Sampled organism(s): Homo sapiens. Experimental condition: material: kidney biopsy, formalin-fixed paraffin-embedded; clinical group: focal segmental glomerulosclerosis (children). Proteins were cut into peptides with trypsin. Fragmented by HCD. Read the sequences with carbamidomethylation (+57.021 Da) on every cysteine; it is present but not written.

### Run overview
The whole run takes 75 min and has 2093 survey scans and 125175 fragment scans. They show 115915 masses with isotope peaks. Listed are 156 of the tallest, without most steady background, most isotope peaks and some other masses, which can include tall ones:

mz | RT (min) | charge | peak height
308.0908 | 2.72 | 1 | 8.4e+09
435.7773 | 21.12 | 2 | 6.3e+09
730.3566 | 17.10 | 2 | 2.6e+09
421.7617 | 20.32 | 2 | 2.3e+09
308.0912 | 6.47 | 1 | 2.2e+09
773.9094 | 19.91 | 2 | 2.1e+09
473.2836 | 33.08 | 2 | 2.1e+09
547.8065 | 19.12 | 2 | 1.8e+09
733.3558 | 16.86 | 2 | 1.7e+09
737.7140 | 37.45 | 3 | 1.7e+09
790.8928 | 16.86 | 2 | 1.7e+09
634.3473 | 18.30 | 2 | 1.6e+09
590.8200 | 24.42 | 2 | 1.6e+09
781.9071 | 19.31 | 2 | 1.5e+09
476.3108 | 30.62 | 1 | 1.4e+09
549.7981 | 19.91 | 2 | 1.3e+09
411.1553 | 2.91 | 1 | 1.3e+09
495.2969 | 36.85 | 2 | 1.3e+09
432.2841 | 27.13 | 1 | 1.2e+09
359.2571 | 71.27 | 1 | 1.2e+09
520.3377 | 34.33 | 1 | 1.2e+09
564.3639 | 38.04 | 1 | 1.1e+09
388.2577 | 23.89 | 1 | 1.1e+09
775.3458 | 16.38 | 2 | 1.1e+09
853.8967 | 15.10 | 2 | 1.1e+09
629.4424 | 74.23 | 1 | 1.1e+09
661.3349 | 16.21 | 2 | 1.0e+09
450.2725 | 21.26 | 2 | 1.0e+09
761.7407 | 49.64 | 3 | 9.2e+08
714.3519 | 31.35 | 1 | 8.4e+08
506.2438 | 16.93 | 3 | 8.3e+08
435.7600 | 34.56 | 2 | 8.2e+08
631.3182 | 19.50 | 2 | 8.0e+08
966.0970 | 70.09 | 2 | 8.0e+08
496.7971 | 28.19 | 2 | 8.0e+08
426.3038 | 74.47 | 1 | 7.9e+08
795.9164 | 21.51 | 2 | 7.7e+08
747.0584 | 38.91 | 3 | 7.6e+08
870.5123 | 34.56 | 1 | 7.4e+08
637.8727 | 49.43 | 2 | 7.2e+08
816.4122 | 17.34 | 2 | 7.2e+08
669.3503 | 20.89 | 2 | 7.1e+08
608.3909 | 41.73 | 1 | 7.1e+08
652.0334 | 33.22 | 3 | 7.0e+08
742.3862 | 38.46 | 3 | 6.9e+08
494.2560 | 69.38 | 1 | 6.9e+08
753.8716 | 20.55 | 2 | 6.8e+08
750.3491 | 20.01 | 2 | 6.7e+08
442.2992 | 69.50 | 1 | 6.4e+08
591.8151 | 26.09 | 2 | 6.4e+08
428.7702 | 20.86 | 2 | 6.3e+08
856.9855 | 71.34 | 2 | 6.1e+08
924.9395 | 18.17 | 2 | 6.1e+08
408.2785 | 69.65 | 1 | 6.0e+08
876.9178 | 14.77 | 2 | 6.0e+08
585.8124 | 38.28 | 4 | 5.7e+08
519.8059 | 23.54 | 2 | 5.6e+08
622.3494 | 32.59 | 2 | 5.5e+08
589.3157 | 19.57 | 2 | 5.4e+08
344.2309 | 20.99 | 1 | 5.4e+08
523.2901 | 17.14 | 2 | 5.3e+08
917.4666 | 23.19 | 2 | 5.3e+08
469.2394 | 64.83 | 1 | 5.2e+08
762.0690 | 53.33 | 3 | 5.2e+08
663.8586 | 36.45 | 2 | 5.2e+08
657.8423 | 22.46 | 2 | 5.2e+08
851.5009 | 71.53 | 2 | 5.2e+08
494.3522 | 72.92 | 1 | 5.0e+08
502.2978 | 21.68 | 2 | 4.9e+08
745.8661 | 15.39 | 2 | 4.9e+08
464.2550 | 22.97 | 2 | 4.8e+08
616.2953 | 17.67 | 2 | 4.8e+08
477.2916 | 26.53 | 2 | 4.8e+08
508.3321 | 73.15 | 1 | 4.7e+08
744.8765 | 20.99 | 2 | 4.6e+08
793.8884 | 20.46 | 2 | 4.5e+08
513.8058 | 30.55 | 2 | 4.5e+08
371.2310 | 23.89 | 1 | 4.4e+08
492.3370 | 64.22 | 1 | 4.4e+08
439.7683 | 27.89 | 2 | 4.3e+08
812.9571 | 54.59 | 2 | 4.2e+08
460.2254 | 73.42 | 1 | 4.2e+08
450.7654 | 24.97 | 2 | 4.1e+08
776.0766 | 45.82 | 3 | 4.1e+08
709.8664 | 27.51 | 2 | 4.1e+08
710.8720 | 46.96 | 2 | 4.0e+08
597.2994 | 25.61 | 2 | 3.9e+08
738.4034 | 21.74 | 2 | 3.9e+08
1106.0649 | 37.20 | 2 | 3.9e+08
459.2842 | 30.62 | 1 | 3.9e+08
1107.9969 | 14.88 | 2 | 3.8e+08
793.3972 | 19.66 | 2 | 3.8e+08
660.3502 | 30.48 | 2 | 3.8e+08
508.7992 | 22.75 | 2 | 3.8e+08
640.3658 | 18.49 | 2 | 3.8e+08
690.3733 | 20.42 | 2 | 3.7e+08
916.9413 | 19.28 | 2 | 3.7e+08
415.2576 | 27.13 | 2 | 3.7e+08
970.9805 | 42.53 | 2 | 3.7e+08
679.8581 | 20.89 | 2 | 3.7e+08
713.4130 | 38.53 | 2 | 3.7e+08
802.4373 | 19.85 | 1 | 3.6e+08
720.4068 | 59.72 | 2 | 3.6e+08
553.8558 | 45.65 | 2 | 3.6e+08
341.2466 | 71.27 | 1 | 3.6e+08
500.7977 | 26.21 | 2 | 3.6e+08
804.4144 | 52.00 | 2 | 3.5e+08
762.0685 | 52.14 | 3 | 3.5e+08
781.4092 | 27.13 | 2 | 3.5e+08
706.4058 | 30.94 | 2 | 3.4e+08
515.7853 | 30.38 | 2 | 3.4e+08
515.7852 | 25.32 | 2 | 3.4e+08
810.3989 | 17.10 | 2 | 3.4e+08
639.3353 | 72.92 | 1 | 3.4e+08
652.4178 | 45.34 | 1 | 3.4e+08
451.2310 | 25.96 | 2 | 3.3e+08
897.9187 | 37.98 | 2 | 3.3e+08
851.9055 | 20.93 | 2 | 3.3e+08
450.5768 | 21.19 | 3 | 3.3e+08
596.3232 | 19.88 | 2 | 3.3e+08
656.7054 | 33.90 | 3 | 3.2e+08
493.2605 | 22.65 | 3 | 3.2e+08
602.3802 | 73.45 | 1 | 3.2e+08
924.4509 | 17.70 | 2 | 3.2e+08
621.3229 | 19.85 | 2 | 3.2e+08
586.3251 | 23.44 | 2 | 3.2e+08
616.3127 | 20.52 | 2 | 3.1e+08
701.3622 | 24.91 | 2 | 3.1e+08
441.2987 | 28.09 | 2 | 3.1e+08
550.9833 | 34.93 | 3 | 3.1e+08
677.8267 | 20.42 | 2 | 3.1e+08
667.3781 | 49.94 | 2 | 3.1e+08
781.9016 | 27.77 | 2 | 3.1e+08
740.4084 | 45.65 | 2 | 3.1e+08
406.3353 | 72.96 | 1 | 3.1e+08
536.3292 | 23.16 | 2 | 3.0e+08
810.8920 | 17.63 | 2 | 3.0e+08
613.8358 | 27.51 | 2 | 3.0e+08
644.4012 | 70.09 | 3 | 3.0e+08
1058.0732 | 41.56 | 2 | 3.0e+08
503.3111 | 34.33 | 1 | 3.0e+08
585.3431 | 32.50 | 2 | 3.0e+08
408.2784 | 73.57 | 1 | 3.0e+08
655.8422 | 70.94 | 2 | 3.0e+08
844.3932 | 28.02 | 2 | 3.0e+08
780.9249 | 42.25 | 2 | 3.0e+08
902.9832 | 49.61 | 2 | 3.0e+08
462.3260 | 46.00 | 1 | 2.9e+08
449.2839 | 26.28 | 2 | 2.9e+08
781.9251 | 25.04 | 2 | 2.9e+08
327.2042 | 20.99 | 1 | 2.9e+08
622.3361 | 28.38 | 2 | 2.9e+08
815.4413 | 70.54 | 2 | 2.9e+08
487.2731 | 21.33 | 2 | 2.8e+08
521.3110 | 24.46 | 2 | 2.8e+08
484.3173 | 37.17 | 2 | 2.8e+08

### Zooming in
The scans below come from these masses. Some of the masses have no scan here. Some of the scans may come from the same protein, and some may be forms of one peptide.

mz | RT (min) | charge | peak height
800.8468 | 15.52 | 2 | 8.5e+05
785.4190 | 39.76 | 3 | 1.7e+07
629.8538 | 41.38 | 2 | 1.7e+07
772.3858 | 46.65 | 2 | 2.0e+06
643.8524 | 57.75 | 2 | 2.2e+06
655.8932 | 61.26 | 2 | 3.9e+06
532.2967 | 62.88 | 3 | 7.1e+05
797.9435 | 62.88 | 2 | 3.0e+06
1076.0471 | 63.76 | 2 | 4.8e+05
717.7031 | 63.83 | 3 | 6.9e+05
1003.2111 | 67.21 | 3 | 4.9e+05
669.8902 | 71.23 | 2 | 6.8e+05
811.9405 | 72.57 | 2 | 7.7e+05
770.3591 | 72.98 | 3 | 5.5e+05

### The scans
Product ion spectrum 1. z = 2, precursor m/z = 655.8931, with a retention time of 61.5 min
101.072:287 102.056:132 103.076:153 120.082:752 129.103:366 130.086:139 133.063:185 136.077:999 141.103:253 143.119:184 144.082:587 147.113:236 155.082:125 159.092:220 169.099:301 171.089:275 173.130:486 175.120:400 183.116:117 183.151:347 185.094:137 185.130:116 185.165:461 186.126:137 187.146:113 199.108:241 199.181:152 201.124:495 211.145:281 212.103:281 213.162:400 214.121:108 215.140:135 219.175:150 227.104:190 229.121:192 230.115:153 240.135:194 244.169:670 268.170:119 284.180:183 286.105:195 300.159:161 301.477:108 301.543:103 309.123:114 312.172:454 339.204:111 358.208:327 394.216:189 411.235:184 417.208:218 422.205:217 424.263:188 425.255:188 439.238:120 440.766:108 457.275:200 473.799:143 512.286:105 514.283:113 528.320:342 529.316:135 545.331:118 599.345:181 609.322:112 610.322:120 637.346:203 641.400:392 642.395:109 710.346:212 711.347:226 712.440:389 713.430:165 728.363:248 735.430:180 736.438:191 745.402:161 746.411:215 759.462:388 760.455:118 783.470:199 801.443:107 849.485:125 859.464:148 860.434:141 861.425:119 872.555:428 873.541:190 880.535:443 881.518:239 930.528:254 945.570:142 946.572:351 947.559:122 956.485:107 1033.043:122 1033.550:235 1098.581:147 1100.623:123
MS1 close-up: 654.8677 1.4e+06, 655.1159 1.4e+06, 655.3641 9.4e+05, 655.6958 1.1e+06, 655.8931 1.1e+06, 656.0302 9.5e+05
What each peak is: 147.113: y1 +K, 545.331: y5, 759.462: y7 +TL, 872.555: y8 +I, 212.103: b3 +GGP, 439.238: b5 +NI, 129.103: y1-H2O, 130.086: y1-NH3, 309.123: b4-NH3, 422.205: b5-NH3, 411.235: a5
Top hit: GGPNIITLADIVK
Confidence: strong
Competing matches: nothing close

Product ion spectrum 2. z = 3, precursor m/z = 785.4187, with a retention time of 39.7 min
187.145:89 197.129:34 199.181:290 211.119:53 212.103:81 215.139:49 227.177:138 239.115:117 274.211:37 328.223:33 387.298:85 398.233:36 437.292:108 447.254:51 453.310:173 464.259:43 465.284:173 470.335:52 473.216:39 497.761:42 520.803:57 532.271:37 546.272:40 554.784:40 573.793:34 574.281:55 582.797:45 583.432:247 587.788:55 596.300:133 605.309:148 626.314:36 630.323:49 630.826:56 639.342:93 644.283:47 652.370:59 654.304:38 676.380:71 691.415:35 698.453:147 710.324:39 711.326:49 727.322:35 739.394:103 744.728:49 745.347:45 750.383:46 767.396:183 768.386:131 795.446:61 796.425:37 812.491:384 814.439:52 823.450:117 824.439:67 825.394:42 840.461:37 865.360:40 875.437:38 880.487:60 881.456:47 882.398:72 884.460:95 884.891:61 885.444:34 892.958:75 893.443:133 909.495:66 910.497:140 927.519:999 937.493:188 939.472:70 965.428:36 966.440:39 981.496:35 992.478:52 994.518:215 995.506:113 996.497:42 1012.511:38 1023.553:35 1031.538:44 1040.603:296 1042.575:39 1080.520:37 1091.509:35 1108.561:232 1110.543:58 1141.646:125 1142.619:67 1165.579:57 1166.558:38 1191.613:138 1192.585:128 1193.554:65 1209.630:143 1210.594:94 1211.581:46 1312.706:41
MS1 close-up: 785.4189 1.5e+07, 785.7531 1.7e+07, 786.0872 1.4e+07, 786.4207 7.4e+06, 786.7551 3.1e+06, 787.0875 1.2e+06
What each peak is: no ion series assigned
Top hit: none found

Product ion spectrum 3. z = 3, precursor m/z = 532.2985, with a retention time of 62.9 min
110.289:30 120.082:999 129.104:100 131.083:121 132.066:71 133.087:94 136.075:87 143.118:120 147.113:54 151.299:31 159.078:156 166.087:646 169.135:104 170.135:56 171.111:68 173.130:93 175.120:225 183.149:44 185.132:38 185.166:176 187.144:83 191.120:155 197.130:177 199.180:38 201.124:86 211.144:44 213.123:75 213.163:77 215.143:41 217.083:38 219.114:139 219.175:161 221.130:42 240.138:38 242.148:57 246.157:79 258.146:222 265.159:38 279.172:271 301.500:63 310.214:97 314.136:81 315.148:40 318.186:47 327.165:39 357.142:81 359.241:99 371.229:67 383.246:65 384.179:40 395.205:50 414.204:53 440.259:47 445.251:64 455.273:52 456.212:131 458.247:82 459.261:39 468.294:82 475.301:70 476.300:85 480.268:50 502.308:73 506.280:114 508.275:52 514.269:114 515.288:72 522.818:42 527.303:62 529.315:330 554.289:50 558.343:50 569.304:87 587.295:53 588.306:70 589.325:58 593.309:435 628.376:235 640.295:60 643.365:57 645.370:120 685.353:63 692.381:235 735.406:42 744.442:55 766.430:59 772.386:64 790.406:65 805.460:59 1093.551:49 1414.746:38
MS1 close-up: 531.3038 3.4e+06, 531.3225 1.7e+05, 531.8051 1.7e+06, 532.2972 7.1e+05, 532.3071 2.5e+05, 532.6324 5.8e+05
What each peak is: 175.120: y1 +R, 246.157: y2 +A, 359.241: y3 +L, 506.280: y4 +M(+15.99), 593.309: y5 +S, 692.381: y6 +V, 805.460: y7 +L, 1093.551: y11, 219.114: b2 +FA, 502.308: b5 +LGL, 589.325: b6 +S, 790.406: b9 +GGS, 529.315: y5-CH4SO, 628.376: y6-CH4SO, 772.386: b9-H2O, 191.120: a2, 242.148: internal ALG, 258.146: internal GLS, 371.229: internal LGLS, 120.082: Imm-F
Top hit: FALGLSGGSLVSM(+15.99)LAR
Confidence: very strong
Competing matches: nothing close

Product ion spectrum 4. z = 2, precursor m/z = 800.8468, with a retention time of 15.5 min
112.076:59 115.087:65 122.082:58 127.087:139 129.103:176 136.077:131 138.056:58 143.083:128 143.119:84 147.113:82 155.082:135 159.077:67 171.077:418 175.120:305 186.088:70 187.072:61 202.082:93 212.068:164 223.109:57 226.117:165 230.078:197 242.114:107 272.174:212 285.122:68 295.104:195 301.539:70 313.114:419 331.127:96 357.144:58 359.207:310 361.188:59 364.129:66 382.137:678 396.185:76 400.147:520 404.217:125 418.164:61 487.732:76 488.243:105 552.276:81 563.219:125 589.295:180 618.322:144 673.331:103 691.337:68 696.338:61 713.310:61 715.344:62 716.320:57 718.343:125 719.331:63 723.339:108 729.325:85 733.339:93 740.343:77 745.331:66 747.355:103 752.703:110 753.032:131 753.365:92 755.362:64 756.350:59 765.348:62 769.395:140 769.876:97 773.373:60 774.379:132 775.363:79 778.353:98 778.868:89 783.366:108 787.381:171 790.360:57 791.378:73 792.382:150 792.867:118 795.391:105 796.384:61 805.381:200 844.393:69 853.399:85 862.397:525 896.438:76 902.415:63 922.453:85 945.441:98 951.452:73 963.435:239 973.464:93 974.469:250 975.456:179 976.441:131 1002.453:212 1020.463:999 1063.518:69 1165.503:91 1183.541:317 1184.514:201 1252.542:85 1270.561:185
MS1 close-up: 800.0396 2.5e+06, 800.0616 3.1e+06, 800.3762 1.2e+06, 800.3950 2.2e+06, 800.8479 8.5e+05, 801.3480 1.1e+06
What each peak is: 175.120: y1 +R, 272.174: y2 +P, 359.207: y3 +S, 488.243: y4 +E, 589.295: y5 +T, 718.343: y6 +E, 805.381: y7 +S, 862.397: y8 +G, 963.435: y9 +T, 1020.463: y10 +G, 1183.541: y11 +Y, 1270.561: y12 +S, 230.078: b3 +(+27.99)-GGS, 331.127: b4 +T, 418.164: b5 +S, 844.393: y8-H2O, 945.441: y9-H2O, 1002.453: y10-H2O, 1165.503: y11-H2O, 1252.542: y12-H2O, 212.068: b3-H2O, 313.114: b4-H2O, 400.147: b5-H2O, 563.219: b6-H2O, 202.082: a3, 159.077: internal GT, 136.077: Imm-Y
Top hit: (+27.99)-GGSTSYGTGSETESPR
Confidence: strong
Competing matches: nothing close

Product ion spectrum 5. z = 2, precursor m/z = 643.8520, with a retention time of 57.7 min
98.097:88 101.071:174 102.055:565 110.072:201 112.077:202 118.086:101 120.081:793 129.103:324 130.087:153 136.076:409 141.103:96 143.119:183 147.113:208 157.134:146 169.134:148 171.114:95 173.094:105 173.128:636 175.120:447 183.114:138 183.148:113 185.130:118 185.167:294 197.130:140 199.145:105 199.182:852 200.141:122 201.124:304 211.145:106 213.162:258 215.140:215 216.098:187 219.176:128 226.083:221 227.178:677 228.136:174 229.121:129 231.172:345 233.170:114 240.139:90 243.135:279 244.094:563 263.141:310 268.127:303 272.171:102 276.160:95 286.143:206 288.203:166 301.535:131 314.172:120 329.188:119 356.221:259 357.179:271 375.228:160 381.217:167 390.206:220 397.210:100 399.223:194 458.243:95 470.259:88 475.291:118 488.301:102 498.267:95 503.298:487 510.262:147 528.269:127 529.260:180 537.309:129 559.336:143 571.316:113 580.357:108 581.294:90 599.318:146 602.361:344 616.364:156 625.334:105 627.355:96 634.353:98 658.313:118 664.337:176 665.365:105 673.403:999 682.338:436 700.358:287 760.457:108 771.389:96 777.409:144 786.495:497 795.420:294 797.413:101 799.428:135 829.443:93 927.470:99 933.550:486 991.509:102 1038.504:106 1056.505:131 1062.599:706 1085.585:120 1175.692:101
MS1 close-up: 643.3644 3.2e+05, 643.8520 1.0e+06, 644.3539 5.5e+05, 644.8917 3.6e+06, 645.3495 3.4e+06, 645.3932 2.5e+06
What each peak is: 118.086: y1 +V, 231.172: y2 +L, 286.143: b2 +EK(+27.99), 399.223: b3 +L, 528.269: b4 +E, 700.358: b6 +AT, 927.470: b8 +IN, 1056.505: b9 +E, 213.162: y2-H2O, 268.127: b2-H2O, 381.217: b3-H2O, 510.262: b4-H2O, 581.294: b5-H2O, 682.338: b6-H2O, 795.420: b7-H2O, 1038.504: b9-H2O, 102.055: a1
Top hit: EK(+27.99)LEATINELV
Confidence: very weak
Competing matches: (+27.99)-EKLEATINELV [very weak]

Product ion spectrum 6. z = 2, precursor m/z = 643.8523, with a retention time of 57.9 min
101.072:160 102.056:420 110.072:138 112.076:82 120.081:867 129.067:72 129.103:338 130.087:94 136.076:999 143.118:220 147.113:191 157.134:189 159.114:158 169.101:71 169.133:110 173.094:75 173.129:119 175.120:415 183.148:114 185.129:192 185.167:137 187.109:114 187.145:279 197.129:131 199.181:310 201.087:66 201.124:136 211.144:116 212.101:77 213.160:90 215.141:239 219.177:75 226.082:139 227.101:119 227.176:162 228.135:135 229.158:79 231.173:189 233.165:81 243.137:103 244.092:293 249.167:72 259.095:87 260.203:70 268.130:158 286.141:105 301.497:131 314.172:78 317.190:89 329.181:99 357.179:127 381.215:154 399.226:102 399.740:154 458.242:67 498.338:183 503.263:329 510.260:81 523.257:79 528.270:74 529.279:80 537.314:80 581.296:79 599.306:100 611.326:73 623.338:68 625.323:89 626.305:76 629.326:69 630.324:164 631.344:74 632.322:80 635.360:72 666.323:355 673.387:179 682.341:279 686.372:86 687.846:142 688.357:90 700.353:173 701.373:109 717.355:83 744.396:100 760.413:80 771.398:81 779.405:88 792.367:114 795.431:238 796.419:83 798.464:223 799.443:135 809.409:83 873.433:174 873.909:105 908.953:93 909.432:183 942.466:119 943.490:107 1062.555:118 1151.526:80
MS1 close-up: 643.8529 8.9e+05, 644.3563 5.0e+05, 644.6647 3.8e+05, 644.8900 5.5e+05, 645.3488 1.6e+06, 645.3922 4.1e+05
What each peak is: 231.173: y2 +LV, 286.141: b2 +EK(+27.99), 399.226: b3 +L, 528.270: b4 +E, 599.306: b5 +A, 700.353: b6 +T, 213.160: y2-H2O, 268.130: b2-H2O, 381.215: b3-H2O, 510.260: b4-H2O, 581.296: b5-H2O, 682.341: b6-H2O, 795.431: b7-H2O, 796.419: b7-NH3, 102.056: a1
Top hit: EK(+27.99)LEATINELV
Confidence: very weak
Competing matches: (+27.99)-EKLEATINELV [very weak]

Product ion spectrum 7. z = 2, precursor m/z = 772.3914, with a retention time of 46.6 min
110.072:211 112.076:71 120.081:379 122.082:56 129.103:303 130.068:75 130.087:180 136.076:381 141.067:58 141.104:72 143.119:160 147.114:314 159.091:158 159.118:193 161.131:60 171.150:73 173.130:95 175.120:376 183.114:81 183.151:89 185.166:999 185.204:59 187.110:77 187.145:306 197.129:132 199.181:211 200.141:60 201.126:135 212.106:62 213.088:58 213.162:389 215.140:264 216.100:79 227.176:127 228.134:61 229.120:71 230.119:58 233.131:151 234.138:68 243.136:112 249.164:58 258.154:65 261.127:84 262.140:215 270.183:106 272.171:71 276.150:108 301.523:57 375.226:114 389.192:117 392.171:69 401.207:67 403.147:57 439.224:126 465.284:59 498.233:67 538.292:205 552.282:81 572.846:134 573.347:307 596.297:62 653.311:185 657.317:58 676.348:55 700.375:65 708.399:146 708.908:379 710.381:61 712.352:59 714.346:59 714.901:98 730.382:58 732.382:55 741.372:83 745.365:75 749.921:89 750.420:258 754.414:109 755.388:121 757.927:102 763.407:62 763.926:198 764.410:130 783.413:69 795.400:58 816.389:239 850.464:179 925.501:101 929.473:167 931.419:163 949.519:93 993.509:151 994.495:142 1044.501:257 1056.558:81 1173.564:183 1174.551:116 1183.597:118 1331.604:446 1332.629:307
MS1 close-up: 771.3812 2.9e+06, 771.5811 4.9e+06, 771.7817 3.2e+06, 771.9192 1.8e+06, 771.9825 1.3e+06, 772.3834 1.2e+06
What each peak is: 147.114: y1 +K, 262.140: y2 +D, 375.226: y3 +I, 538.292: y4 +Y, 653.311: y5 +D, 816.389: y6 +Y, 929.473: y7 +L, 1044.501: y8 +D, 1331.604: y11 +GTE, 213.162: b2 +VL, 270.183: b3 +G, 129.103: y1-H2O, 130.087: y1-NH3, 657.317: y11-H2O++, 714.346: y12-NH3++, 710.381: b7-H2O, 185.166: a2, 401.207: internal LGTE, 403.147: internal GTED, 136.076: Imm-Y
Top hit: VLGTEDLYDYIDK
Confidence: very strong
Competing matches: nothing close

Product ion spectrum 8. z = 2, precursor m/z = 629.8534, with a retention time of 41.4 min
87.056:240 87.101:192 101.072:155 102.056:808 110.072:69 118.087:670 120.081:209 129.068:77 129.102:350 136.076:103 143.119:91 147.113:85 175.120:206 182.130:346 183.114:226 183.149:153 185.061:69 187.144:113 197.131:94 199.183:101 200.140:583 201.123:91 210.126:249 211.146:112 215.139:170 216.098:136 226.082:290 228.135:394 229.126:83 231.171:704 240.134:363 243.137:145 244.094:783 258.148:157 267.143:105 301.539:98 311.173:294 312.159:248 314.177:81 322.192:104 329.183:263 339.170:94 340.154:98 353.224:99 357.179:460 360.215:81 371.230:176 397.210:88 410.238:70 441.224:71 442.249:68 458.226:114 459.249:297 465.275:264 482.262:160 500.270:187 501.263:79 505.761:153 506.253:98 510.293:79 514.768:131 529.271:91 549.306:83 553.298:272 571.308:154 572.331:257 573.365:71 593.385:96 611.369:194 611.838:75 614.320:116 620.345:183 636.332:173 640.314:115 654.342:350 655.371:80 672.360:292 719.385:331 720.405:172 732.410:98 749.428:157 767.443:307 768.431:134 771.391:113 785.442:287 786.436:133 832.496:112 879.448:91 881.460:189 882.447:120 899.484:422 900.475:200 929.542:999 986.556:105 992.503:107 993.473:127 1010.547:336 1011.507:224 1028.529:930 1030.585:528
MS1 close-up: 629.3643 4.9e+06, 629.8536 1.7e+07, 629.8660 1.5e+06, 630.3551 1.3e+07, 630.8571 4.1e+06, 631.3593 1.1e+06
What each peak is: 118.087: y1 +V, 231.171: y2 +L, 360.215: y3 +E, 258.148: b2 +EK, 371.230: b3 +L, 500.270: b4 +E, 571.308: b5 +A, 672.360: b6 +T, 785.442: b7 +I, 899.484: b8 +N, 1028.529: b9 +E, 514.768: b9++, 240.134: b2-H2O, 353.224: b3-H2O, 482.262: b4-H2O, 553.298: b5-H2O, 654.342: b6-H2O, 767.443: b7-H2O, 882.447: b8-NH3, 1011.507: b9-NH3, 505.761: b9-H2O++, 506.253: b9-NH3++, 102.056: a1, 357.179: internal INE, 458.226: internal TINE, 87.056: Imm-N
Top hit: EKLEATINELV
Confidence: very strong
Competing matches: nothing close
Probable second peptide in the scan: QVTPLFIHFR (2+, m/z 629.36): 175.120: y1, 228.135: b2, 329.183: b3, 459.249: y3, 572.331: y4, 929.542: y7, 1030.585: y8

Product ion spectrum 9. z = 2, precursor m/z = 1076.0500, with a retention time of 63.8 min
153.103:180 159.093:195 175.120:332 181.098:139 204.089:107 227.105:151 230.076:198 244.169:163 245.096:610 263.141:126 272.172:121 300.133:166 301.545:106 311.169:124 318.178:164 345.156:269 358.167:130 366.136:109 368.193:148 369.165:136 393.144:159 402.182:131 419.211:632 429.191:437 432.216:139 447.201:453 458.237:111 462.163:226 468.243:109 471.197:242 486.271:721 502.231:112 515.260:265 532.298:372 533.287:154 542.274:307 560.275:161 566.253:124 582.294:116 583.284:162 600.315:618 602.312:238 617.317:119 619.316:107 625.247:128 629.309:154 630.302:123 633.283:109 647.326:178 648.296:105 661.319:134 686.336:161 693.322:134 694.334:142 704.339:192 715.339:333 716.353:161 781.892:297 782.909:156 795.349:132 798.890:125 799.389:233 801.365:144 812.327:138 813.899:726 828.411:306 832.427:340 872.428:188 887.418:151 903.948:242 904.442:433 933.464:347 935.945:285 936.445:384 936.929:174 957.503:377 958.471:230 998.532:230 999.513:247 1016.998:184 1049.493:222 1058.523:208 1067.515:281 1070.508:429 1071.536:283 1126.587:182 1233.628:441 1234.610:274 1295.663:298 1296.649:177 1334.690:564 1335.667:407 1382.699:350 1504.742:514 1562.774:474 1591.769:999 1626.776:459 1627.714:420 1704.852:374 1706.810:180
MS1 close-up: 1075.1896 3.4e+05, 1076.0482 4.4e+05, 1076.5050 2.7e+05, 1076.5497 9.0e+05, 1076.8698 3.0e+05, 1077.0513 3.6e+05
What each peak is: 318.178: y3 +GNK, 486.271: y5 +PA, 600.315: y6 +N, 715.339: y7 +D, 828.411: y8 +L, 1504.742: y14, 1591.769: y15 +S, 1704.852: y16 +I, 300.133: b5, 447.201: b6 +F, 560.275: b7 +I, 647.326: b8 +S, 704.339: b9 +G, 904.442: b11 +LS, 1067.515: b12 +Y, 583.284: y6-NH3, 429.191: b6-H2O, 542.274: b7-H2O, 629.309: b8-H2O, 686.336: b9-H2O, 1049.493: b12-H2O
Top hit: GGGAGFISGLSYLE(+14.02)LDNPAGNK
Confidence: strong
Competing matches: nothing close

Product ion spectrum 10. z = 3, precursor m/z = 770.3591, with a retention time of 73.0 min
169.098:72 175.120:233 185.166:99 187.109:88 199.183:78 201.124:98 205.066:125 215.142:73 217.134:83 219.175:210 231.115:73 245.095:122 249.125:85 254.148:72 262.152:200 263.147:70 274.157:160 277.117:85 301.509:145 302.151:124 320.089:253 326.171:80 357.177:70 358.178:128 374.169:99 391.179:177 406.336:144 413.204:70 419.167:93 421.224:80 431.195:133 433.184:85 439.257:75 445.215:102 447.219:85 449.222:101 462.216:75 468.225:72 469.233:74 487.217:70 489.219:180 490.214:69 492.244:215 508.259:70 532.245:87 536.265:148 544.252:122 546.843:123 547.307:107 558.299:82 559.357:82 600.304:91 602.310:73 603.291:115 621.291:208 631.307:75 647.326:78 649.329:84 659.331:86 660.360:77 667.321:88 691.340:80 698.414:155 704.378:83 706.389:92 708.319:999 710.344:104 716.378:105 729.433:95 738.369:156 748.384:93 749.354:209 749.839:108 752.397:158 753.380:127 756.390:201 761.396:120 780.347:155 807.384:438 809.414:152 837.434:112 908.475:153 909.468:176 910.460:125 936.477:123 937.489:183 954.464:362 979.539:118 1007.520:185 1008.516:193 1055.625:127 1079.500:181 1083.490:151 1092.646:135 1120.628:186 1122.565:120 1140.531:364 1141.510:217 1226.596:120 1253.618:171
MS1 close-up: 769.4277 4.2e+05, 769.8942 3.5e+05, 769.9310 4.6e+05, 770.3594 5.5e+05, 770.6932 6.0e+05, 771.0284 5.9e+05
What each peak is: 175.120: y1 +R, 262.152: y2 +S, 492.244: y4 +TE, 621.291: y5 +E, 708.319: y6 +S, 807.384: y7 +V, 954.464: y8 +F, 1083.490: y9 +E, 1140.531: y10 +G, 1253.618: y11 +L, 749.354: y13++ +PM(+15.99), 277.117: b2 +(+27.99)-TF, 374.169: b3 +P, 431.195: b4 +G, 249.125: a2, 302.151: internal FPG, 445.215: internal SPM(+15.99)L, 449.222: internal FPGF
Top hit: (+27.99)-TFPGFFSPM(+15.99)LGEFVSETESR
Confidence: weak
Competing matches: (+27.99)-TFPGFFSP(+15.99)MLGEFVSETESR [very weak]

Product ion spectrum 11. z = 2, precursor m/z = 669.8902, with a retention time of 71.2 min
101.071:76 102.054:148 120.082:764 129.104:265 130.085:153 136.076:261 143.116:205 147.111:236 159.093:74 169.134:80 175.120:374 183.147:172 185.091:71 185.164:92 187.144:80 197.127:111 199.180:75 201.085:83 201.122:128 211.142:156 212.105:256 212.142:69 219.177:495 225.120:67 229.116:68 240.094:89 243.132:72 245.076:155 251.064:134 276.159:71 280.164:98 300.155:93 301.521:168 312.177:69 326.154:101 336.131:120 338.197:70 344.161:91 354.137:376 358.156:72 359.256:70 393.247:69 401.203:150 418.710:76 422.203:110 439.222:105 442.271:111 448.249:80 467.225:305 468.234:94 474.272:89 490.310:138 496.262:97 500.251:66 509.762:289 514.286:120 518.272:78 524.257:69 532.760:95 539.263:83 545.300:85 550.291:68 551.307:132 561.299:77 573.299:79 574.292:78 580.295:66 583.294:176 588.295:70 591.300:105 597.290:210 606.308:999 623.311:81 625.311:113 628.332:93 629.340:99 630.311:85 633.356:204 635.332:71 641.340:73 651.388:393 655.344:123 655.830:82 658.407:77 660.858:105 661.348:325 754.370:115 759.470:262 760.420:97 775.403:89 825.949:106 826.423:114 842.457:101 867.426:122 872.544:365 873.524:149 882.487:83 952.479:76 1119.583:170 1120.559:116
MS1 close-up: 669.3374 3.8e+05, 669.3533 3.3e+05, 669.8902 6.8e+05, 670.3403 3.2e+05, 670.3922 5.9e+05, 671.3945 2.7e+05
Compared with scan 1, the neutral mass is about 27.99 Da heavier. Shared peaks include that scan's y1, y7 and y8. Moved by the same mass: that scan's b3 to 240.094, b5 to 467.225.
What each peak is: 147.111: y1 +K, 359.256: y3 +IV, 658.407: y6 +LAD, 759.470: y7 +T, 872.544: y8 +I, 240.094: b3 +(+27.99)-GGP, 354.137: b4 +N, 467.225: b5 +I, 580.295: b6 +I, 130.085: y1-NH3, 336.131: b4-H2O, 212.105: a3
Top hit: (+27.99)-GGPNIITLADIVK
Confidence: strong
Competing matches: nothing close

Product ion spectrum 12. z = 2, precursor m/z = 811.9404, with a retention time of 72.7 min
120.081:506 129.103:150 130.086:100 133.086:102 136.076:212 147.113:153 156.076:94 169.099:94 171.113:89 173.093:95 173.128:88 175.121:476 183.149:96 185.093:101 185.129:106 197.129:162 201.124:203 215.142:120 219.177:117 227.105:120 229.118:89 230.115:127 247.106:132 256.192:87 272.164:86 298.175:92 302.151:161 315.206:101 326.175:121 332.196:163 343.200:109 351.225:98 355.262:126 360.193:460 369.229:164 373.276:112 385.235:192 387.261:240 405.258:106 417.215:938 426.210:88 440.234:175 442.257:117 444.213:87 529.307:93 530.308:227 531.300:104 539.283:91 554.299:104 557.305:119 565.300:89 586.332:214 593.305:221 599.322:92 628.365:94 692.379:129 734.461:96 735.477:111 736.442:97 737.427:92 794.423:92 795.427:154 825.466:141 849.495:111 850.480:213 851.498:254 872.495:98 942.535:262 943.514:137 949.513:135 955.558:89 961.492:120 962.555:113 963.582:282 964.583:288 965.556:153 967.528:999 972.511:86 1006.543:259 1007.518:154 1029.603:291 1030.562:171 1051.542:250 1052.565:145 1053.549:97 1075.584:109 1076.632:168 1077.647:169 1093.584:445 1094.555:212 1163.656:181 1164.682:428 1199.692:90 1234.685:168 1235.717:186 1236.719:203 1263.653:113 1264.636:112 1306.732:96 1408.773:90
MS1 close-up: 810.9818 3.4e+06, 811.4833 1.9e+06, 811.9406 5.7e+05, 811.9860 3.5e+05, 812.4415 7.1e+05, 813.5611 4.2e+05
Relative to scan 3, the neutral mass is about 27.99 Da heavier. Shared peaks include scan 3's y1, y5 and y6. Shifted by that mass: scan 3's b2 to 247.106, b5 to 530.308.
What each peak is: 175.121: y1 +R, 593.305: y5, 692.379: y6 +V, 949.513: y9 +GSL, 1006.543: y10 +G, 1093.584: y11 +S, 1263.653: y13 +GL, 247.106: b2 +(+27.99)-FA, 360.193: b3 +L, 417.215: b4 +G, 530.308: b5 +L, 1030.562: b11, 1264.636: b13 +SM(+15.99), 942.535: y10-CH4SO, 599.322: b6-H2O, 332.196: a3, 120.081: Imm-F
Top hit: (+27.99)-FALGLSGGSLVSM(+15.99)LAR
Confidence: strong
Competing matches: nothing close

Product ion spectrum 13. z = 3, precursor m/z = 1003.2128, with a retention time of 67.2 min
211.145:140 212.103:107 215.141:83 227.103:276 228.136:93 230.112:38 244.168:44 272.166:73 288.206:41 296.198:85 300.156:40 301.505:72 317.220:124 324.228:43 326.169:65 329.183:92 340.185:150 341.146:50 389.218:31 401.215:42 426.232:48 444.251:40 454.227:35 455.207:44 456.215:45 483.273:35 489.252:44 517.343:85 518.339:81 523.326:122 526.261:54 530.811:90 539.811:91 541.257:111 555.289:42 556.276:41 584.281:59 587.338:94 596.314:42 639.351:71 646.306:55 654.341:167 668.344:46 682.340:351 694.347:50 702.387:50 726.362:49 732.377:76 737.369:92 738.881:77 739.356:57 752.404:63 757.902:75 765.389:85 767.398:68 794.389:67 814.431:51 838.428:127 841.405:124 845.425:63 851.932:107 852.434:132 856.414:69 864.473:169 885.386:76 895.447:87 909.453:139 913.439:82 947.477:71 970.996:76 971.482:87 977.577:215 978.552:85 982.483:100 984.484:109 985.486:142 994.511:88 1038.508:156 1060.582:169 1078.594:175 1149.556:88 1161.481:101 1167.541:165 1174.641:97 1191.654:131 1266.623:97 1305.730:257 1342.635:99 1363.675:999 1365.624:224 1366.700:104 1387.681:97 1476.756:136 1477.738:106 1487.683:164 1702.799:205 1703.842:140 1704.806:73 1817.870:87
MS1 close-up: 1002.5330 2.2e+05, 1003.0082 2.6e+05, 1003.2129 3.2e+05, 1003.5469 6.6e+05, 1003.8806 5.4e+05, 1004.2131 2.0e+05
What each peak is: 523.326: y4, 767.398: y6 +ED, 838.428: y7 +A, 909.453: y8 +A, 1038.508: y9 +E, 1167.541: y10 +E, 584.281: y10++, 1266.623: y11 +V, 1363.675: y12 +P, 682.340: y12++, 1476.756: y13 +L, 738.881: y13++, 851.932: y15++ +PE, 211.145: b2 +LP, 324.228: b3 +I, 864.473: b8, 977.577: b9 +I, 1078.594: b10 +T, 1305.730: b12 +IN, 1149.556: y10-H2O, 794.389: y14-H2O++, 326.169: internal PVE, 329.183: internal TIN, 340.185: internal IPE, 341.146: internal NPE, 426.232: internal TINP, 454.227: internal INPE, 654.341: internal PESQVI, 852.434: y15++ isotope
Top hit: LPIPESQVITINPELPVEEAAEDYAK(+14.02)K
Confidence: moderate
Competing matches: LPIPESQVITINPELPVEEAAEDYAKK(+14.02) [very weak]

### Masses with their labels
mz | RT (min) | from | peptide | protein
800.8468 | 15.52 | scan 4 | (+27.99)-GGSTSYGTGSETESPR | FGA
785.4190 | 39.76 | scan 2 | no label | -
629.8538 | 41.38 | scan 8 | EKLEATINELV | TXN
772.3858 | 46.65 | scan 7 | VLGTEDLYDYIDK | CSNK2A1
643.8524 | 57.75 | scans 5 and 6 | EK(+27.99)LEATINELV (only a guess) | TXN, if the peptide is right
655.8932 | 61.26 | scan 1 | GGPNIITLADIVK | CSNK2A1 (or a close relative)
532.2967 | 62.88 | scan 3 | FALGLSGGSLVSM(+15.99)LAR | PGLS
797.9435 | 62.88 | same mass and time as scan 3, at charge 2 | FALGLSGGSLVSM(+15.99)LAR | PGLS
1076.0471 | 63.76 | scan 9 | GGGAGFISGLSYLE(+14.02)LDNPAGNK | C7
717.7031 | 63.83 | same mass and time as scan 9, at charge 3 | GGGAGFISGLSYLE(+14.02)LDNPAGNK | C7
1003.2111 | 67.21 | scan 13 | LPIPESQVITINPELPVEEAAEDYAK(+14.02)K (site uncertain) | PGLS
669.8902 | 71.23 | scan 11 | (+27.99)-GGPNIITLADIVK | CSNK2A1 (or a close relative)
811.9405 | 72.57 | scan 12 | (+27.99)-FALGLSGGSLVSM(+15.99)LAR | PGLS
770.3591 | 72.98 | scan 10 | (+27.99)-TFPGFFSPM(+15.99)LGEFVSETESR (only a guess) | FGA, if the peptide is right

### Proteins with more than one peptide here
- Scans 1, 7 and 11: 2 peptides of Casein kinase II subunit alpha (CSNK2A1, P68400). These scans cover residues 90-102 and 248-260 of its 391 residues. 1 of the peptides could also come from a close relative.
- Scans 3, 12 and 13: 2 peptides of 6-phosphogluconolactonase (PGLS, O95336). These scans cover residues 41-56 and 103-129 of its 258 residues.